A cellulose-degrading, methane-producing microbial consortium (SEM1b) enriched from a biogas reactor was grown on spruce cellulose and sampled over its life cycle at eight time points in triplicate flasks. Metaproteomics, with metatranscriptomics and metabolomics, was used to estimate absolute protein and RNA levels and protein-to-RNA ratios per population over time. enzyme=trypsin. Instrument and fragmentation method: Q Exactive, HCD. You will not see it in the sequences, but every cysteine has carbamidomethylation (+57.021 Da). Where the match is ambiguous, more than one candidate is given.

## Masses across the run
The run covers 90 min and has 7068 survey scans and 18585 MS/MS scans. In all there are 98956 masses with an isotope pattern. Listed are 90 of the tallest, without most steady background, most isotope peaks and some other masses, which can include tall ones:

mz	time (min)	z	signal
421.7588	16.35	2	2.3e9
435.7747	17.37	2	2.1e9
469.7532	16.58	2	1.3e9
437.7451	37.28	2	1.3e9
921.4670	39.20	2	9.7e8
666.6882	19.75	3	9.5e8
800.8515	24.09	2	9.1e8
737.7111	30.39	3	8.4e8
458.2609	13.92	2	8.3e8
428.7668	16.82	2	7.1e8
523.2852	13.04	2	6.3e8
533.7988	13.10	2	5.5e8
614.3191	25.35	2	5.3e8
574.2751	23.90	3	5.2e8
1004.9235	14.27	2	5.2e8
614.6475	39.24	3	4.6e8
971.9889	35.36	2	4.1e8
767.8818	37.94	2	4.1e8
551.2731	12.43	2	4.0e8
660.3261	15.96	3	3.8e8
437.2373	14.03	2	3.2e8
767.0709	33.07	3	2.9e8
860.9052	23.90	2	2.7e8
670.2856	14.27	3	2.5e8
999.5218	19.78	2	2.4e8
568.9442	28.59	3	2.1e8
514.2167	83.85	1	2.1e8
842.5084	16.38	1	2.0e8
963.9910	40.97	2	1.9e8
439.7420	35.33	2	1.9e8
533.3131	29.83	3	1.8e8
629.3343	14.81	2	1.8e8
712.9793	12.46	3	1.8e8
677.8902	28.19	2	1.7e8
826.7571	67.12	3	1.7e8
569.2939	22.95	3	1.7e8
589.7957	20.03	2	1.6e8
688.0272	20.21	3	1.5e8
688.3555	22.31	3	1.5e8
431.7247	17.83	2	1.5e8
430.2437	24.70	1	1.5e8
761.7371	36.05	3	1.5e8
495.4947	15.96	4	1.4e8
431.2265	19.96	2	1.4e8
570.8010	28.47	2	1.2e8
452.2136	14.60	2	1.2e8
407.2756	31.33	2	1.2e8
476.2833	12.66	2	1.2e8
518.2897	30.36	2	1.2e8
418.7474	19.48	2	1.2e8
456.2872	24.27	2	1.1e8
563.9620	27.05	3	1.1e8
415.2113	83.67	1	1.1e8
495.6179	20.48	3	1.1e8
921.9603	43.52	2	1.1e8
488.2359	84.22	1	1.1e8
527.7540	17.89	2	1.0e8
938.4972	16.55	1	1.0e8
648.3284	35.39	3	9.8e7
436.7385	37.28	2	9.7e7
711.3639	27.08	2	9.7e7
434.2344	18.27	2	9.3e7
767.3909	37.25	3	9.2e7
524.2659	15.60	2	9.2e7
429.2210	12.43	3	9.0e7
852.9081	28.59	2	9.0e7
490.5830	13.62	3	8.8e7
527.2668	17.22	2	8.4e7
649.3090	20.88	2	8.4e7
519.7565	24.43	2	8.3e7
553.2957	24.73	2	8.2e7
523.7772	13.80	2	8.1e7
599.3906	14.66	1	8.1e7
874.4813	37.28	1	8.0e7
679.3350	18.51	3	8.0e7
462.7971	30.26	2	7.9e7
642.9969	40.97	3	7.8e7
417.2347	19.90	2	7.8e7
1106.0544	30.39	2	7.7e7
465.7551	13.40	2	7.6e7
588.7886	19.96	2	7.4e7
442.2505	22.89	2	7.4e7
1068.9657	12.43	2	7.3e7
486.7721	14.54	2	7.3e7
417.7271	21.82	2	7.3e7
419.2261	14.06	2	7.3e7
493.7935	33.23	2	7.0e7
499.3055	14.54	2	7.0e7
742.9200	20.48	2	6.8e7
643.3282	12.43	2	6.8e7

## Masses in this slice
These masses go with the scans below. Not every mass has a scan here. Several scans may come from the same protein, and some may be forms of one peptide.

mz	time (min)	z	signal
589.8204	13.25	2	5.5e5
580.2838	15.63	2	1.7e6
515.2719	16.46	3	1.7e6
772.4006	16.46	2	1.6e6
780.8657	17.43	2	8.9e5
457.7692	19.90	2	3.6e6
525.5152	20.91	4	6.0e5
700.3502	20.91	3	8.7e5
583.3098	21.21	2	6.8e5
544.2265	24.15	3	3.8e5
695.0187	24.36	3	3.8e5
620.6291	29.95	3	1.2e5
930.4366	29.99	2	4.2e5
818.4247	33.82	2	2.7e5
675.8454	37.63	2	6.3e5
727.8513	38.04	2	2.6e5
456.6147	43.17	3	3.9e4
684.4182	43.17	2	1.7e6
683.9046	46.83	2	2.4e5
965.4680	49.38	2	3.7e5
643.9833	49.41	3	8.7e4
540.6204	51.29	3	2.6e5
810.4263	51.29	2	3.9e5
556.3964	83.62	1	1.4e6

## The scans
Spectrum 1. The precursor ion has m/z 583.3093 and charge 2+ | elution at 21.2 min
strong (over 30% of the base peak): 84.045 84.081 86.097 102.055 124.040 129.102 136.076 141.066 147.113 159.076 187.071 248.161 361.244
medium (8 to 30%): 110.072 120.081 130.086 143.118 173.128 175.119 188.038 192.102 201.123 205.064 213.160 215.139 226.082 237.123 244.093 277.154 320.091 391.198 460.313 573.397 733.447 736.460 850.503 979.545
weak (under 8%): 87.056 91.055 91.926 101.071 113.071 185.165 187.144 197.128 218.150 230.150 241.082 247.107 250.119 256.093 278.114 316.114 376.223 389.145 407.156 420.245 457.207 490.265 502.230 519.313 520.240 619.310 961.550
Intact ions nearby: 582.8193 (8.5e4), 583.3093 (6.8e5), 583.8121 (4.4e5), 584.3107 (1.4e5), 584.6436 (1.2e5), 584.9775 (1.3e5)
Interpretation: GEENYLVITK
Match confidence: 0.99
Marked peaks:
84.045: imm(E-H2O)
84.081: imm(K-NH3)
86.097: imm(L/I)
87.056: imm(N)
102.055: imm(E)
129.102: y1-H2O
130.086: y1-NH3
136.076: imm(Y)
147.113: y1
159.076: a2
185.165: internal-LV-CO
187.071: b2
187.144: internal-IT-CO
197.128: internal-IT-H2O
213.160: internal-LV
215.139: internal-IT
226.082: internal-EN-H2O
230.150: y2-H2O
244.093: internal-EN
248.161: y2
250.119: internal-NY-CO
277.154: internal-YL
278.114: internal-NY
316.114: b3
361.244: y3
376.223: internal-YLV
389.145: internal-ENY-H2O
391.198: internal-NYL
407.156: internal-ENY
460.313: y4
490.265: internal-NYLV
520.240: internal-ENYL
573.397: y5
736.460: y6
850.503: y7
979.545: y8

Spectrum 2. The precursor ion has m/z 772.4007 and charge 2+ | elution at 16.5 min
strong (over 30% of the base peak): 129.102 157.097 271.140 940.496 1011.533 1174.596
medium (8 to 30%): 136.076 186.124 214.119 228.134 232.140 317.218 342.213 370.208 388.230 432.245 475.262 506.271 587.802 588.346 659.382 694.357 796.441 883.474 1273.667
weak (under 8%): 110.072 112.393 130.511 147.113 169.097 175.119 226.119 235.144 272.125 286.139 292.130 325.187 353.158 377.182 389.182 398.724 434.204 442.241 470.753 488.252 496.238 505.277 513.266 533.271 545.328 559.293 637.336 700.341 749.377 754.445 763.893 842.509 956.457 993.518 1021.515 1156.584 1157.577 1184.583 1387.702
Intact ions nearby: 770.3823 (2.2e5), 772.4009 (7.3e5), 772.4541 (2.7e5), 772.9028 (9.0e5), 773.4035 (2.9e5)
Interpretation: GVNVYAGSHALSGVGR
Match confidence: 0.99
Marked peaks:
110.072: imm(H)
129.102: a2
136.076: imm(Y)
157.097: b2
175.119: y1
186.124: internal-VN-CO
214.119: internal-VN
232.140: y2
271.140: b3
292.130: internal-YAG
342.213: a4
353.158: internal-AGSH
370.208: b4
377.182: internal-NVY
388.230: y4
398.724: y8++
442.241: y9++
470.753: y10++
475.262: y5
505.277: a5
506.271: y11++
533.271: b5
587.802: y12++
588.346: y6
637.336: y13++
659.382: y7
694.357: y14++
763.893: precursor-NH3++
796.441: y8
883.474: y9
940.496: y10
956.457: b10
993.518: y11-H2O
1011.533: y11
1156.584: b12
1157.577: y12-NH3
1174.596: y12
1273.667: y13
1387.702: y14

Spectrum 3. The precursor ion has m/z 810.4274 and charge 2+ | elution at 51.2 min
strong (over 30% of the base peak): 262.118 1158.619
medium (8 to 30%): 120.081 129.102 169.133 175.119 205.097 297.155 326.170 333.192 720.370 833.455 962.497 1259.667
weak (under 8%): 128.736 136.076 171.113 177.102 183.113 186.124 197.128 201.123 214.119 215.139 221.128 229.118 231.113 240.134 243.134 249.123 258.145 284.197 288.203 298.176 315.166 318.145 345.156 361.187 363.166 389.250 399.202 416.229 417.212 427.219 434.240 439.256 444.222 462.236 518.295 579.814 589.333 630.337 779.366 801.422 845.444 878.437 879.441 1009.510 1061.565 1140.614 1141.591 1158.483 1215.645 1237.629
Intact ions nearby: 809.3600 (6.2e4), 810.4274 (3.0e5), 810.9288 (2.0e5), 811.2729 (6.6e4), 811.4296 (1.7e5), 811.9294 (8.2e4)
Interpretation: FGGVTPVEIMAETLR
Match confidence: 0.99
Marked peaks:
120.081: imm(F)
169.133: internal-PV-CO
175.119: y1
177.102: a2
183.113: internal-VT-H2O
197.128: internal-PV
201.123: internal-VT
205.097: b2
214.119: internal-GGV
215.139: internal-TL
229.118: internal-VE
240.134: internal-GVT-H2O
243.134: internal-EI
258.145: internal-GVT
262.118: b3
288.203: y2
298.176: internal-VTP
315.166: internal-GGVT
326.170: internal-PVE
333.192: a4
361.187: b4
389.250: y3
427.219: internal-TPVE
434.240: a5
439.256: internal-PVEI
444.222: b5-H2O
462.236: b5
518.295: y4
579.814: y10++
589.333: y5
630.337: y11++
720.370: y6
801.422: precursor-H2O++
833.455: y7
962.497: y8
1061.565: y9
1140.614: y10-H2O
1141.591: y10-NH3
1158.619: y10
1259.667: y11

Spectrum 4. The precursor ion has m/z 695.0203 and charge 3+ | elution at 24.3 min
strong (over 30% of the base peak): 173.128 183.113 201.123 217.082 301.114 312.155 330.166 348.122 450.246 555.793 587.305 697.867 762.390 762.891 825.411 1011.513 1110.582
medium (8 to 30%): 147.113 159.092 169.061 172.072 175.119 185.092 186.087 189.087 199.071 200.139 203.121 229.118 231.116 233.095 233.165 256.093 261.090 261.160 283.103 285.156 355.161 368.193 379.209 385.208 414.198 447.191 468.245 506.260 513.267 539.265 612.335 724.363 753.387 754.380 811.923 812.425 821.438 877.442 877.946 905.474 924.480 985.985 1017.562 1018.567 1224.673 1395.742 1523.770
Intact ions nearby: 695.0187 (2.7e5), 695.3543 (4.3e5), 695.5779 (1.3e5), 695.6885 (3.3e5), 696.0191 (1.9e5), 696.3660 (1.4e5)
Interpretation: LSEMVEGNIVSVTHHAGFR
Match confidence: 0.99
Marked peaks:
172.072: internal-GN
173.128: a2
175.119: y1
183.113: b2-H2O
189.087: internal-SE-CO
199.071: internal-SE-H2O
201.123: b2
203.121: internal-MV-CO
217.082: internal-SE
229.118: internal-VE
231.116: internal-MV
233.095: internal-EM-CO
261.090: internal-EM
283.103: internal-EGN-H2O
285.156: internal-GNI
301.114: internal-EGN
312.155: b3-H2O
330.166: b3
348.122: internal-SEM
379.209: y3
414.198: internal-EGNI
447.191: internal-SEMV
450.246: y4
506.260: y9++
555.793: y10++
587.305: y5
612.335: y11++
697.867: y13++
724.363: y6
753.387: y14-H2O++
762.390: y14++
762.891: y14++ isotope
811.923: y15++
812.425: y15++ isotope
825.411: y7
877.442: y16++
877.946: y16++ isotope
924.480: y8
1011.513: y9
1110.582: y10
1523.770: y14

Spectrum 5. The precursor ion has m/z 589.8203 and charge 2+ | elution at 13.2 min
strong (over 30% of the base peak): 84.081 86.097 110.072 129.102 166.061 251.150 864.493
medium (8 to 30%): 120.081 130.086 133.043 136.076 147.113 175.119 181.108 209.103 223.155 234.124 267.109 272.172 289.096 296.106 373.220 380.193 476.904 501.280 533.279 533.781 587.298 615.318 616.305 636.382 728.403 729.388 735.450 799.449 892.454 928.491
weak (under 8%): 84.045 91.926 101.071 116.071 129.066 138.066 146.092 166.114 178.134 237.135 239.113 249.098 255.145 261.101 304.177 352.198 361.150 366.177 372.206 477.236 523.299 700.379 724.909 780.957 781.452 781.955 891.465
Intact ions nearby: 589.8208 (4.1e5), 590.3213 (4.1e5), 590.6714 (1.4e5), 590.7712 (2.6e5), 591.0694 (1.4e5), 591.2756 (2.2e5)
Interpretation: IHEVIAM[+15.9949]PRP
Match confidence: 0.99
Marked peaks:
84.045: imm(E-H2O)
86.097: imm(L/I)
110.072: imm(H)
116.071: y1
223.155: a2
251.150: b2
255.145: y2-NH3
272.172: y2
352.198: a3
366.177: internal-HEV
380.193: b3
501.280: y9-CH4SO++
523.299: y5-CH4SO
533.279: y9++
533.781: y9++ isotope
587.298: y5
636.382: y6-CH4SO
700.379: y6
735.450: y7-CH4SO
799.449: y7
864.493: y8-CH4SO
928.491: y8

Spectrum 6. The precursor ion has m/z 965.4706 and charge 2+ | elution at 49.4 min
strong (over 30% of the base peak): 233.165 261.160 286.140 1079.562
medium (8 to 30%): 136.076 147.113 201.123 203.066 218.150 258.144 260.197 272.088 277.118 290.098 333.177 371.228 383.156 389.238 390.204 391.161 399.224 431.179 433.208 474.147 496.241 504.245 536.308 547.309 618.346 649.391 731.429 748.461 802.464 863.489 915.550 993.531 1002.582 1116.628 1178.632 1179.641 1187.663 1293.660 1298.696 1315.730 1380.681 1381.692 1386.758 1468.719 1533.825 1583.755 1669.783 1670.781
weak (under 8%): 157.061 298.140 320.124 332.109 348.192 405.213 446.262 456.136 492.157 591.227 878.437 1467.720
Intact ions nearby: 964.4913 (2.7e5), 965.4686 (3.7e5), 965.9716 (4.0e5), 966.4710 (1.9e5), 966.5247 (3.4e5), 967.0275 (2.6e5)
Interpretation: FLSDSSDVSEDVLFEIK
Match confidence: 0.99
Marked peaks:
147.113: y1
201.123: internal-LS
203.066: internal-SD
233.165: a2
260.197: y2
261.160: b2
272.088: internal-SDS-H2O
277.118: internal-FE
290.098: internal-SDS
332.109: internal-SED
348.192: b3
371.228: y3-H2O
389.238: y3
390.204: internal-LFE
431.179: internal-DVSE
536.308: y4
649.391: y5
731.429: y6-NH3
748.461: y6
863.489: y7
1079.562: y9
1178.632: y10
1179.641: y10 isotope
1293.660: y11
1380.681: y12
1381.692: y12 isotope
1467.720: y13
1669.783: y15
1670.781: y15 isotope

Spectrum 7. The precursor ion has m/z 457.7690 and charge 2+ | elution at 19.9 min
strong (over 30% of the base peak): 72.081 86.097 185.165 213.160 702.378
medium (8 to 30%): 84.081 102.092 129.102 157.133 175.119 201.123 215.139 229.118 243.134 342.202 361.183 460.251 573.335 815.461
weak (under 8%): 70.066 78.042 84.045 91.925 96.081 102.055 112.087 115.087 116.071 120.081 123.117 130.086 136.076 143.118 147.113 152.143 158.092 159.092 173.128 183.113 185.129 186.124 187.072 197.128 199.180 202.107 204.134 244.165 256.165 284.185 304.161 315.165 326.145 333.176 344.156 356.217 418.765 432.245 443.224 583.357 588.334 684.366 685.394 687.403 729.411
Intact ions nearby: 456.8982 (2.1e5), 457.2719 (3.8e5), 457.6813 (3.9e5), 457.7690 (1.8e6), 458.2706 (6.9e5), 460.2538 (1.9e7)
Interpretation: VLELVGER
Match confidence: 0.99
Marked peaks:
72.081: imm(V)
84.045: imm(E-H2O)
86.097: imm(L/I)
102.055: imm(E)
112.087: imm(R-NH3)
158.092: y1-NH3
175.119: y1
185.165: a2
187.072: internal-GE
213.160: b2
215.139: internal-LE-CO
243.134: internal-LE
304.161: y2
342.202: b3
344.156: y3-NH3
356.217: internal-LEL
361.183: y3
443.224: y4-NH3
460.251: y4
573.335: y5
684.366: y6-H2O
702.378: y6
815.461: y7

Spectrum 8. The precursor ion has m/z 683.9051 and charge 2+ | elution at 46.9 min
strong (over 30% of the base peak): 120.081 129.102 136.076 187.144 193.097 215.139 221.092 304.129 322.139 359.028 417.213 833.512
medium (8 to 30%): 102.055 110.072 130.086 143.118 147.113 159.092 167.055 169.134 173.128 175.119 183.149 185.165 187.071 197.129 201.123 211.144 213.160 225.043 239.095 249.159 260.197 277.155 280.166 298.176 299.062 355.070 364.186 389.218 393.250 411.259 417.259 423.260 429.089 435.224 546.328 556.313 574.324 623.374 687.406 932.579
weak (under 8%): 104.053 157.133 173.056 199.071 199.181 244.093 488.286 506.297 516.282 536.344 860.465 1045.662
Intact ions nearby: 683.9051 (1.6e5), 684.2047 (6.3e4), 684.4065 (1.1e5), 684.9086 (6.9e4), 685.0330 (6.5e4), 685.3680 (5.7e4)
Interpretation: GYTIVPLTVYIK
Match confidence: 0.99
Marked peaks:
129.102: y1-H2O
130.086: y1-NH3
136.076: imm(Y)
147.113: y1
169.134: internal-VP-CO
173.128: internal-TV-CO
183.149: internal-PL-CO
185.165: internal-IV-CO
187.144: internal-TI-CO
193.097: a2
197.129: internal-VP
201.123: internal-TV
211.144: internal-PL
213.160: internal-IV
215.139: internal-TI
221.092: b2
249.159: internal-YI-CO
260.197: y2
277.155: internal-YI
304.129: b3-H2O
322.139: b3
364.186: internal-TVY
411.259: internal-TIVP
417.213: b4-H2O
417.259: y7++
423.260: y3
435.224: b4
516.282: b5-H2O
574.324: internal-PLTVY
623.374: y5
687.406: internal-PLTVYI
833.512: y7
932.579: y8
1045.662: y9

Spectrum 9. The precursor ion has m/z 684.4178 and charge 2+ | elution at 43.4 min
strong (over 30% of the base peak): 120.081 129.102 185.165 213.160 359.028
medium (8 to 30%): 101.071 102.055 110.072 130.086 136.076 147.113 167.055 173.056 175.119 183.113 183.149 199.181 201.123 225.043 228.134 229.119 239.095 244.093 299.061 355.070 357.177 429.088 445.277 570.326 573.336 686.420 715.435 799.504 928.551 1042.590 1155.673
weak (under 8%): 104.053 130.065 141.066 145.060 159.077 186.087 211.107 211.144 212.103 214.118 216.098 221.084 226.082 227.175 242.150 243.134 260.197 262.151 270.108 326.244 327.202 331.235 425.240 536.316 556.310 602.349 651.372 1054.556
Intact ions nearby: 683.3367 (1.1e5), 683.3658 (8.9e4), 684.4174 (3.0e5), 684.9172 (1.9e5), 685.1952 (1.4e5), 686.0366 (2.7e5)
Interpretation: VILNELLQNAIK
Match confidence: 0.99
Marked peaks:
101.071: imm(Q)
102.055: imm(E)
129.102: y1-H2O
130.086: y1-NH3
147.113: y1
185.165: a2
213.160: b2
260.197: y2
326.244: b3
331.235: y3
357.177: internal-LNE
445.277: y4
556.310: y5-NH3
573.336: y5
686.420: y6
799.504: y7
928.551: y8
1042.590: y9
1155.673: y10

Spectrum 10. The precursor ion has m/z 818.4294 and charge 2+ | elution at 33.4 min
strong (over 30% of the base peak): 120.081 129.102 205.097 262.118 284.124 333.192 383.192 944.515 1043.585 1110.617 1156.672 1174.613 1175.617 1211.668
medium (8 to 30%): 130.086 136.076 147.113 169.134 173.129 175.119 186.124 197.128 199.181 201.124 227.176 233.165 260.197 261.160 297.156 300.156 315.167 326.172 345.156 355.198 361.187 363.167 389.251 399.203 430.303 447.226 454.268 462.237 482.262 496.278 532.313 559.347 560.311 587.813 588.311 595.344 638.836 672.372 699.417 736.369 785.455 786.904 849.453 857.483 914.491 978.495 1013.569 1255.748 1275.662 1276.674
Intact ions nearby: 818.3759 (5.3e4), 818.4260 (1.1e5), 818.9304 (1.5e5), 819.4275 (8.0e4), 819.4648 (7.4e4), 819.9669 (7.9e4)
Against scan 3, this peptide measures about 16.00 Da heavier. Recurring here: scan 3's b2, b3, b4, b5, y1 and y3. Moved by the same mass, divided by the ion's charge: scan 3's y6 to 736.369, y7 to 849.453, y8 to 978.495, y10 to 1174.613, y10++ to 587.813.
Interpretation: FGGVTPVEIM[+15.9949]AETLR
Match confidence: 0.99
Marked peaks:
120.081: imm(F)
175.119: y1
205.097: b2
262.118: b3
315.167: internal-GGVT
326.172: internal-PVE
333.192: a4
355.198: internal-GVTP
361.187: b4
389.251: y3
462.237: b5
587.813: y10++
588.311: y10++ isotope
672.372: y6-CH4SO
736.369: y6
785.455: y7-CH4SO
849.453: y7
914.491: y8-CH4SO
978.495: y8
1013.569: y9-CH4SO
1110.617: y10-CH4SO
1174.613: y10
1175.617: y10 isotope
1211.668: y11-CH4SO
1275.662: y11
1276.674: y11 isotope

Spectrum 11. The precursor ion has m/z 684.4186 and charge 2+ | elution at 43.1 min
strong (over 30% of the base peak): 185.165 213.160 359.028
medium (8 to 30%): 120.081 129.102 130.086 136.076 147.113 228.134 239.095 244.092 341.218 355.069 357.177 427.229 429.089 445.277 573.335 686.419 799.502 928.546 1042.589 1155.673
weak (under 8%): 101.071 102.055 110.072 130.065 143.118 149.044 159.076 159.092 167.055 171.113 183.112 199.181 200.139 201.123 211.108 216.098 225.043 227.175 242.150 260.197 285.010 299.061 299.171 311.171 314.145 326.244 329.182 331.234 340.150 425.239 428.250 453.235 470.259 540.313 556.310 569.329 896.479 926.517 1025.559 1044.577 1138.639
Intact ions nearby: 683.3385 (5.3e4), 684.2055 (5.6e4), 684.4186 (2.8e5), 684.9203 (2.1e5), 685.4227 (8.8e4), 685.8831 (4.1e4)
The same precursor as scan 9 and at about the same time. The peaks in common include that scan's y3, y4, y5, y6, y7, y8, y9 and y10.
Interpretation: VILNELLQNAIK
Match confidence: 0.99
Marked peaks:
101.071: imm(Q)
102.055: imm(E)
129.102: y1-H2O
130.086: y1-NH3
147.113: y1
185.165: a2
199.181: internal-IL-CO
200.139: internal-LN-CO
213.160: b2
216.098: internal-NE-CO
227.175: internal-IL
228.134: internal-LN
242.150: internal-LQ
244.092: internal-NE
260.197: y2
299.171: internal-NAI
314.145: internal-QNA
326.244: b3
331.234: y3
341.218: internal-ILN
357.177: internal-LNE
427.229: internal-LQNA
428.250: y4-NH3
445.277: y4
470.259: internal-ILNE
556.310: y5-NH3
569.329: b5
573.335: y5
686.419: y6
799.502: y7
928.546: y8
1025.559: y9-NH3
1042.589: y9
1138.639: y10-NH3
1155.673: y10

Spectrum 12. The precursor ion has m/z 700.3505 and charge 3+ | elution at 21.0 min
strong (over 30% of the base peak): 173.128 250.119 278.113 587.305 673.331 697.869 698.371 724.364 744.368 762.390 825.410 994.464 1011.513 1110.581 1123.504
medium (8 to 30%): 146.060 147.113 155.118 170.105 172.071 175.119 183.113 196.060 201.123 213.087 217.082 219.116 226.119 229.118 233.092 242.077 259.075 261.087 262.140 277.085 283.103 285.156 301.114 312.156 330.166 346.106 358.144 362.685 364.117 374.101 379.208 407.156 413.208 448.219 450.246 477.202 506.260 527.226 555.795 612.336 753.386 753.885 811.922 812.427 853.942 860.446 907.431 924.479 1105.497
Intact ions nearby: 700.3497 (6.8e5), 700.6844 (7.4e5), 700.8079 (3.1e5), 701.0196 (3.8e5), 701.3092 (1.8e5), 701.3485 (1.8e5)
Against scan 4, the neutral mass is about 15.99 Da heavier. Recurring here: scan 4's y9, y9++, y10, y10++, y11++, y13++, y14++ and y15++.
Interpretation: LSEM[+15.9949]VEGNIVSVTHHAGFR
Match confidence: 0.99
Marked peaks:
172.071: internal-GN
173.128: a2
175.119: y1
183.113: b2-H2O
201.123: b2
217.082: internal-SE
229.118: internal-VE
259.075: internal-EM[+15.9949]-H2O
277.085: internal-EM[+15.9949]
283.103: internal-EGN-H2O
285.156: internal-GNI
301.114: internal-EGN
312.156: b3-H2O
330.166: b3
346.106: internal-SEM[+15.9949]-H2O
362.685: y6++
364.117: internal-SEM[+15.9949]
379.208: y3
413.208: y7++
450.246: y4
477.202: b4
506.260: y9++
555.795: y10++
587.305: y5
612.336: y11++
697.869: y13++
698.371: y13++ isotope
724.364: y6
753.386: y14-H2O++
753.885: y14-H2O++ isotope
762.390: y14++
811.922: y15++
812.427: y15++ isotope
825.410: y7
924.479: y8
1011.513: y9
1110.581: y10

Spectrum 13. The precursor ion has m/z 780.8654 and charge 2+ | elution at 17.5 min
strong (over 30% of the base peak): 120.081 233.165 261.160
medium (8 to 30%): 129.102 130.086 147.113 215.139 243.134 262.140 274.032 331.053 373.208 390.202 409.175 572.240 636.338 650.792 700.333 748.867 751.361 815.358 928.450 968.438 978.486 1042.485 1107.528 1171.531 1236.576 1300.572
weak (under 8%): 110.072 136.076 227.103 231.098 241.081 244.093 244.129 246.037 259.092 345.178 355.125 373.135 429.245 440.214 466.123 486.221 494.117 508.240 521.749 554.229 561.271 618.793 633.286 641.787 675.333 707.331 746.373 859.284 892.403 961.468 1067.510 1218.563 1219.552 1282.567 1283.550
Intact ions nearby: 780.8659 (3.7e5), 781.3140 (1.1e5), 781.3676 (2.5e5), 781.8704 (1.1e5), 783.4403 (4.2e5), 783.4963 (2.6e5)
Interpretation: no confident match

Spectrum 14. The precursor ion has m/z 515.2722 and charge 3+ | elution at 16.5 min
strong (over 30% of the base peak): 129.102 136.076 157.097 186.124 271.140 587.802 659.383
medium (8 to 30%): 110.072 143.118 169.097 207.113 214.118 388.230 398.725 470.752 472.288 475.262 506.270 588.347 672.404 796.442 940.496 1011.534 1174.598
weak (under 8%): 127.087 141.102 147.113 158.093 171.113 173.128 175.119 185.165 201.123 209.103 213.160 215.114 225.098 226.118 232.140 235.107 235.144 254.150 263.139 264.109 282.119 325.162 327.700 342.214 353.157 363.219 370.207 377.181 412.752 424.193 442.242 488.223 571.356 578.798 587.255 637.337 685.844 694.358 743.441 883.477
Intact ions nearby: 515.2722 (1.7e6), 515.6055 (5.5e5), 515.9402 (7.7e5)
Same neutral mass as scan 2, at another charge and at about the same time. The peaks in common include scan 2's y10, y10++, y11, y11++, y12, y12++, y13++ and y14++.
Interpretation: GVNVYAGSHALSGVGR
Match confidence: 0.99
Marked peaks:
110.072: imm(H)
129.102: a2
136.076: imm(Y)
157.097: b2
158.093: y1-NH3
173.128: internal-LS-CO
175.119: y1
186.124: internal-VN-CO
201.123: internal-LS
207.113: internal-YA-CO
209.103: internal-HA
214.118: internal-VN
215.114: y2-NH3
225.098: internal-SH
232.140: y2
235.107: internal-YA
235.144: internal-VY-CO
263.139: internal-VY
264.109: internal-GSH-H2O
271.140: b3
282.119: internal-GSH
342.214: a4
353.157: internal-AGSH
370.207: b4
377.181: internal-NVY
388.230: y4
398.725: y8++
442.242: y9++
470.752: y10++
475.262: y5
506.270: y11++
587.802: y12++
588.347: y6
637.337: y13++
659.383: y7
685.844: y14-NH3++
694.358: y14++
796.442: y8
883.477: y9
940.496: y10
1011.534: y11
1174.598: y12

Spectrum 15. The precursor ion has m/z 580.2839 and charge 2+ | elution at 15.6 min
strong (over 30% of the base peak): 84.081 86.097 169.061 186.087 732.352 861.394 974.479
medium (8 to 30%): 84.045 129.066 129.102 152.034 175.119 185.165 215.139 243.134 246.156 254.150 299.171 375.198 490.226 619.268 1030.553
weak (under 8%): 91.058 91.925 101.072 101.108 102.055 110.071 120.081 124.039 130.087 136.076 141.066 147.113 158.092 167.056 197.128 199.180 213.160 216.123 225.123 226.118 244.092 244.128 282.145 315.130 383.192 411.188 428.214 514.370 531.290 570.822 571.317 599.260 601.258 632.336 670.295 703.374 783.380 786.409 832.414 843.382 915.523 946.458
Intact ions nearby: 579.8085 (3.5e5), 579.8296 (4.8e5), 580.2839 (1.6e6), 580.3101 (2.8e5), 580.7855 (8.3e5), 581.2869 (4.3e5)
Interpretation: GQLELEDEAR
Match confidence: 0.99
Marked peaks:
84.045: imm(E-H2O)
86.097: imm(L/I)
101.072: imm(Q)
102.055: imm(E)
158.092: a2
169.061: b2-NH3
175.119: y1
186.087: b2
215.139: internal-LE-CO
225.123: internal-LE-H2O
243.134: internal-LE
246.156: y2
282.145: b3-NH3
299.171: b3
375.198: y3
411.188: b4-NH3
428.214: b4
490.226: y4
601.258: y5-H2O
619.268: y5
732.352: y6
843.382: y7-H2O
861.394: y7
974.479: y8

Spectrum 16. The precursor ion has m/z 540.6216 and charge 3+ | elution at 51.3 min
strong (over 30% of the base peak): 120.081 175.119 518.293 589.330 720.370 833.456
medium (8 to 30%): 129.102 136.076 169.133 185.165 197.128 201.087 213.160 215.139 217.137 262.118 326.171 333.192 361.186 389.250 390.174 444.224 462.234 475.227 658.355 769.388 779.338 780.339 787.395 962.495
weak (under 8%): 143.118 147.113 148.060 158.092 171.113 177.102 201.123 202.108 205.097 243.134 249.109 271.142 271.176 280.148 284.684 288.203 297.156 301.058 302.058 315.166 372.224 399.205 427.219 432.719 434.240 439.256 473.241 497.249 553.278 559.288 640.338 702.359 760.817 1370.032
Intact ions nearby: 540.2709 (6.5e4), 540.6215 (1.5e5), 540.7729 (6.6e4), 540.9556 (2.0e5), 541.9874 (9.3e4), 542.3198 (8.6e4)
Same neutral mass as scan 3, in a different charge state and at about the same time. Shared peaks include that scan's y1, y2, y3, y4, y5, y6, y7 and y8.
Interpretation: FGGVTPVEIMAETLR
Match confidence: 0.99
Marked peaks:
120.081: imm(F)
158.092: y1-NH3
169.133: internal-PV-CO
175.119: y1
177.102: a2
197.128: internal-PV
201.087: internal-AE
201.123: internal-VT
205.097: b2
215.139: internal-TL
243.134: internal-EI
262.118: b3
271.176: y2-NH3
288.203: y2
315.166: internal-GGVT
326.171: internal-PVE
333.192: a4
361.186: b4
372.224: y3-NH3
389.250: y3
427.219: internal-TPVE
434.240: a5
439.256: internal-PVEI
444.224: b5-H2O
462.234: b5
473.241: y8-NH3++
518.293: y4
559.288: b6
589.330: y5
640.338: b7-H2O
658.355: b7
702.359: y6-H2O
720.370: y6
769.388: b8-H2O
787.395: b8
833.456: y7
962.495: y8

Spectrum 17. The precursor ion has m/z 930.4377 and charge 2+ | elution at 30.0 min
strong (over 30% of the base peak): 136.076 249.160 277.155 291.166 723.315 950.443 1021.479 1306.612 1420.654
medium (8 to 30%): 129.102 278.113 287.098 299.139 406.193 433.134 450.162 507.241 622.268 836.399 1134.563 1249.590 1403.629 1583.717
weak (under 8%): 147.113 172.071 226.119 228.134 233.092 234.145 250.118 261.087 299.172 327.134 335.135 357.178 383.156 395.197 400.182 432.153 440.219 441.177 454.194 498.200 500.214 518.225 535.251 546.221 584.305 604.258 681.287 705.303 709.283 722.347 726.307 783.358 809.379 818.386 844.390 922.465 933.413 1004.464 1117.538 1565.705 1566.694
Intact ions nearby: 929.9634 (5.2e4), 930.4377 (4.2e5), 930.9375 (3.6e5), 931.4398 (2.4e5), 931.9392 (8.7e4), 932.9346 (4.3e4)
Interpretation: IYYNGDLANLTDTDGSK
Match confidence: 0.99
Marked peaks:
129.102: y1-H2O
136.076: imm(Y)
147.113: y1
172.071: internal-NG
228.134: internal-NL
234.145: y2
249.160: a2
250.118: internal-YN-CO
277.155: b2
278.113: internal-YN
287.098: internal-NGD
291.166: y3
299.139: internal-YY-CO
299.172: internal-LAN
327.134: internal-YY
335.135: internal-YNG
357.178: internal-GDLA
400.182: internal-NGDL
406.193: y4
440.219: b3
441.177: internal-YYN
450.162: internal-YNGD
498.200: internal-YYNG
507.241: y5
604.258: y6-H2O
622.268: y6
705.303: y7-H2O
709.283: b6-NH3
723.315: y7
726.307: b6
783.358: y15-H2O++
818.386: y8-H2O
836.399: y8
933.413: y9-NH3
950.443: y9
1021.479: y10
1117.538: y11-NH3
1134.563: y11
1249.590: y12
1306.612: y13
1403.629: y14-NH3
1420.654: y14
1565.705: y15-H2O
1566.694: y15-NH3
1583.717: y15

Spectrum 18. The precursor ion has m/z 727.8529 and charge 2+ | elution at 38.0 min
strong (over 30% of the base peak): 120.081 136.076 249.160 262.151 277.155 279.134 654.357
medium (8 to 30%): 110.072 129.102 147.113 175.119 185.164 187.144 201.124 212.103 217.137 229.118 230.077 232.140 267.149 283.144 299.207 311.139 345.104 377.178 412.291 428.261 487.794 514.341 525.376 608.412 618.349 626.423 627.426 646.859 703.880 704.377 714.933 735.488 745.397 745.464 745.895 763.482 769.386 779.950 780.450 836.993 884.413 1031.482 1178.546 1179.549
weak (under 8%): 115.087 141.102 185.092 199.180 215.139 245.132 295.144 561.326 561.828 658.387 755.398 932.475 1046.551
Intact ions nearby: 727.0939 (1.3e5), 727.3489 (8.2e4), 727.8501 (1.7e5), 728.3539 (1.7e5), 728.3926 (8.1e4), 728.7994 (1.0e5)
Interpretation: IYFFDDPEPVGR
Match confidence: 0.99
Marked peaks:
120.081: imm(F)
136.076: imm(Y)
175.119: y1
232.140: y2
249.160: a2
267.149: internal-FF-CO
277.155: b2
283.144: internal-YF-CO
295.144: internal-FF
311.139: internal-YF
428.261: y4
654.357: y6
769.386: y7
884.413: y8
1031.482: y9
1178.546: y10
1179.549: y10 isotope

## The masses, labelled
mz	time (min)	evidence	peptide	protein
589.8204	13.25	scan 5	IHEVIAM[+15.9949]PRP	Conserved protein (O27711)
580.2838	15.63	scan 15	GQLELEDEAR	Conserved protein (O27711)
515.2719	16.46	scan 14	GVNVYAGSHALSGVGR	Conserved protein (O27711)
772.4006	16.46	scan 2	GVNVYAGSHALSGVGR	Conserved protein (O27711)
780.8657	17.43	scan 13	unknown	-
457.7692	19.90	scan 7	VLELVGER	Conserved protein (O27711)
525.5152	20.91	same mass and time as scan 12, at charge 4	LSEM[+15.9949]VEGNIVSVTHHAGFR	Conserved protein (O27711)
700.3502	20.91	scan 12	LSEM[+15.9949]VEGNIVSVTHHAGFR	Conserved protein (O27711)
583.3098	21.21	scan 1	GEENYLVITK	Copper amine oxidase-like domain-containing protein (A3DI06)
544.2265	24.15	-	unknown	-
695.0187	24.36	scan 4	LSEMVEGNIVSVTHHAGFR	Conserved protein (O27711)
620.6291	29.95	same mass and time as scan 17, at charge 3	IYYNGDLANLTDTDGSK	Copper amine oxidase-like domain-containing protein (A3DI06)
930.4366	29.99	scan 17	IYYNGDLANLTDTDGSK	Copper amine oxidase-like domain-containing protein (A3DI06)
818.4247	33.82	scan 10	FGGVTPVEIM[+15.9949]AETLR	Conserved protein (O27711)
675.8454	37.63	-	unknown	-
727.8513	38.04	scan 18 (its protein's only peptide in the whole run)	IYFFDDPEPVGR	ppdK (rests on one peptide)
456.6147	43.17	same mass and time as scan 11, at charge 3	VILNELLQNAIK	ATP-binding region ATPase domain protein (A3DJH0)
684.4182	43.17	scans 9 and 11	VILNELLQNAIK	ATP-binding region ATPase domain protein (A3DJH0)
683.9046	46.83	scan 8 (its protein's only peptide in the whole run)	GYTIVPLTVYIK	smpB (rests on one peptide)
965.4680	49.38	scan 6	FLSDSSDVSEDVLFEIK	ATP-binding region ATPase domain protein (A3DJH0)
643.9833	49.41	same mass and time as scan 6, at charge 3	FLSDSSDVSEDVLFEIK	ATP-binding region ATPase domain protein (A3DJH0)
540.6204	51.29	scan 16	FGGVTPVEIMAETLR	Conserved protein (O27711)
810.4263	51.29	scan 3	FGGVTPVEIMAETLR	Conserved protein (O27711)
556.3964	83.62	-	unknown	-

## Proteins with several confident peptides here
- Scans 1 and 17: 2 peptides of Copper amine oxidase-like domain-containing protein (Cthe_2383, A3DI06, Acetivibrio thermocellus). These scans cover residues 44-60 and 279-288 of its 304 residues.
- Scans 2, 3, 4, 5, 7, 10, 12, 14, 15 and 16: 6 peptides of Conserved protein (MTH_1675, O27711, Methanothermobacter thermautotrophicus). These scans cover residues 19-26, 48-66, 69-78, 85-100, 106-120 and 177-186 of its 186 residues.
- Scans 6, 9 and 11: 2 peptides of ATP-binding region ATPase domain protein (Cthe_2901, A3DJH0, Acetivibrio thermocellus). These scans cover residues 28-56 of its 144 residues.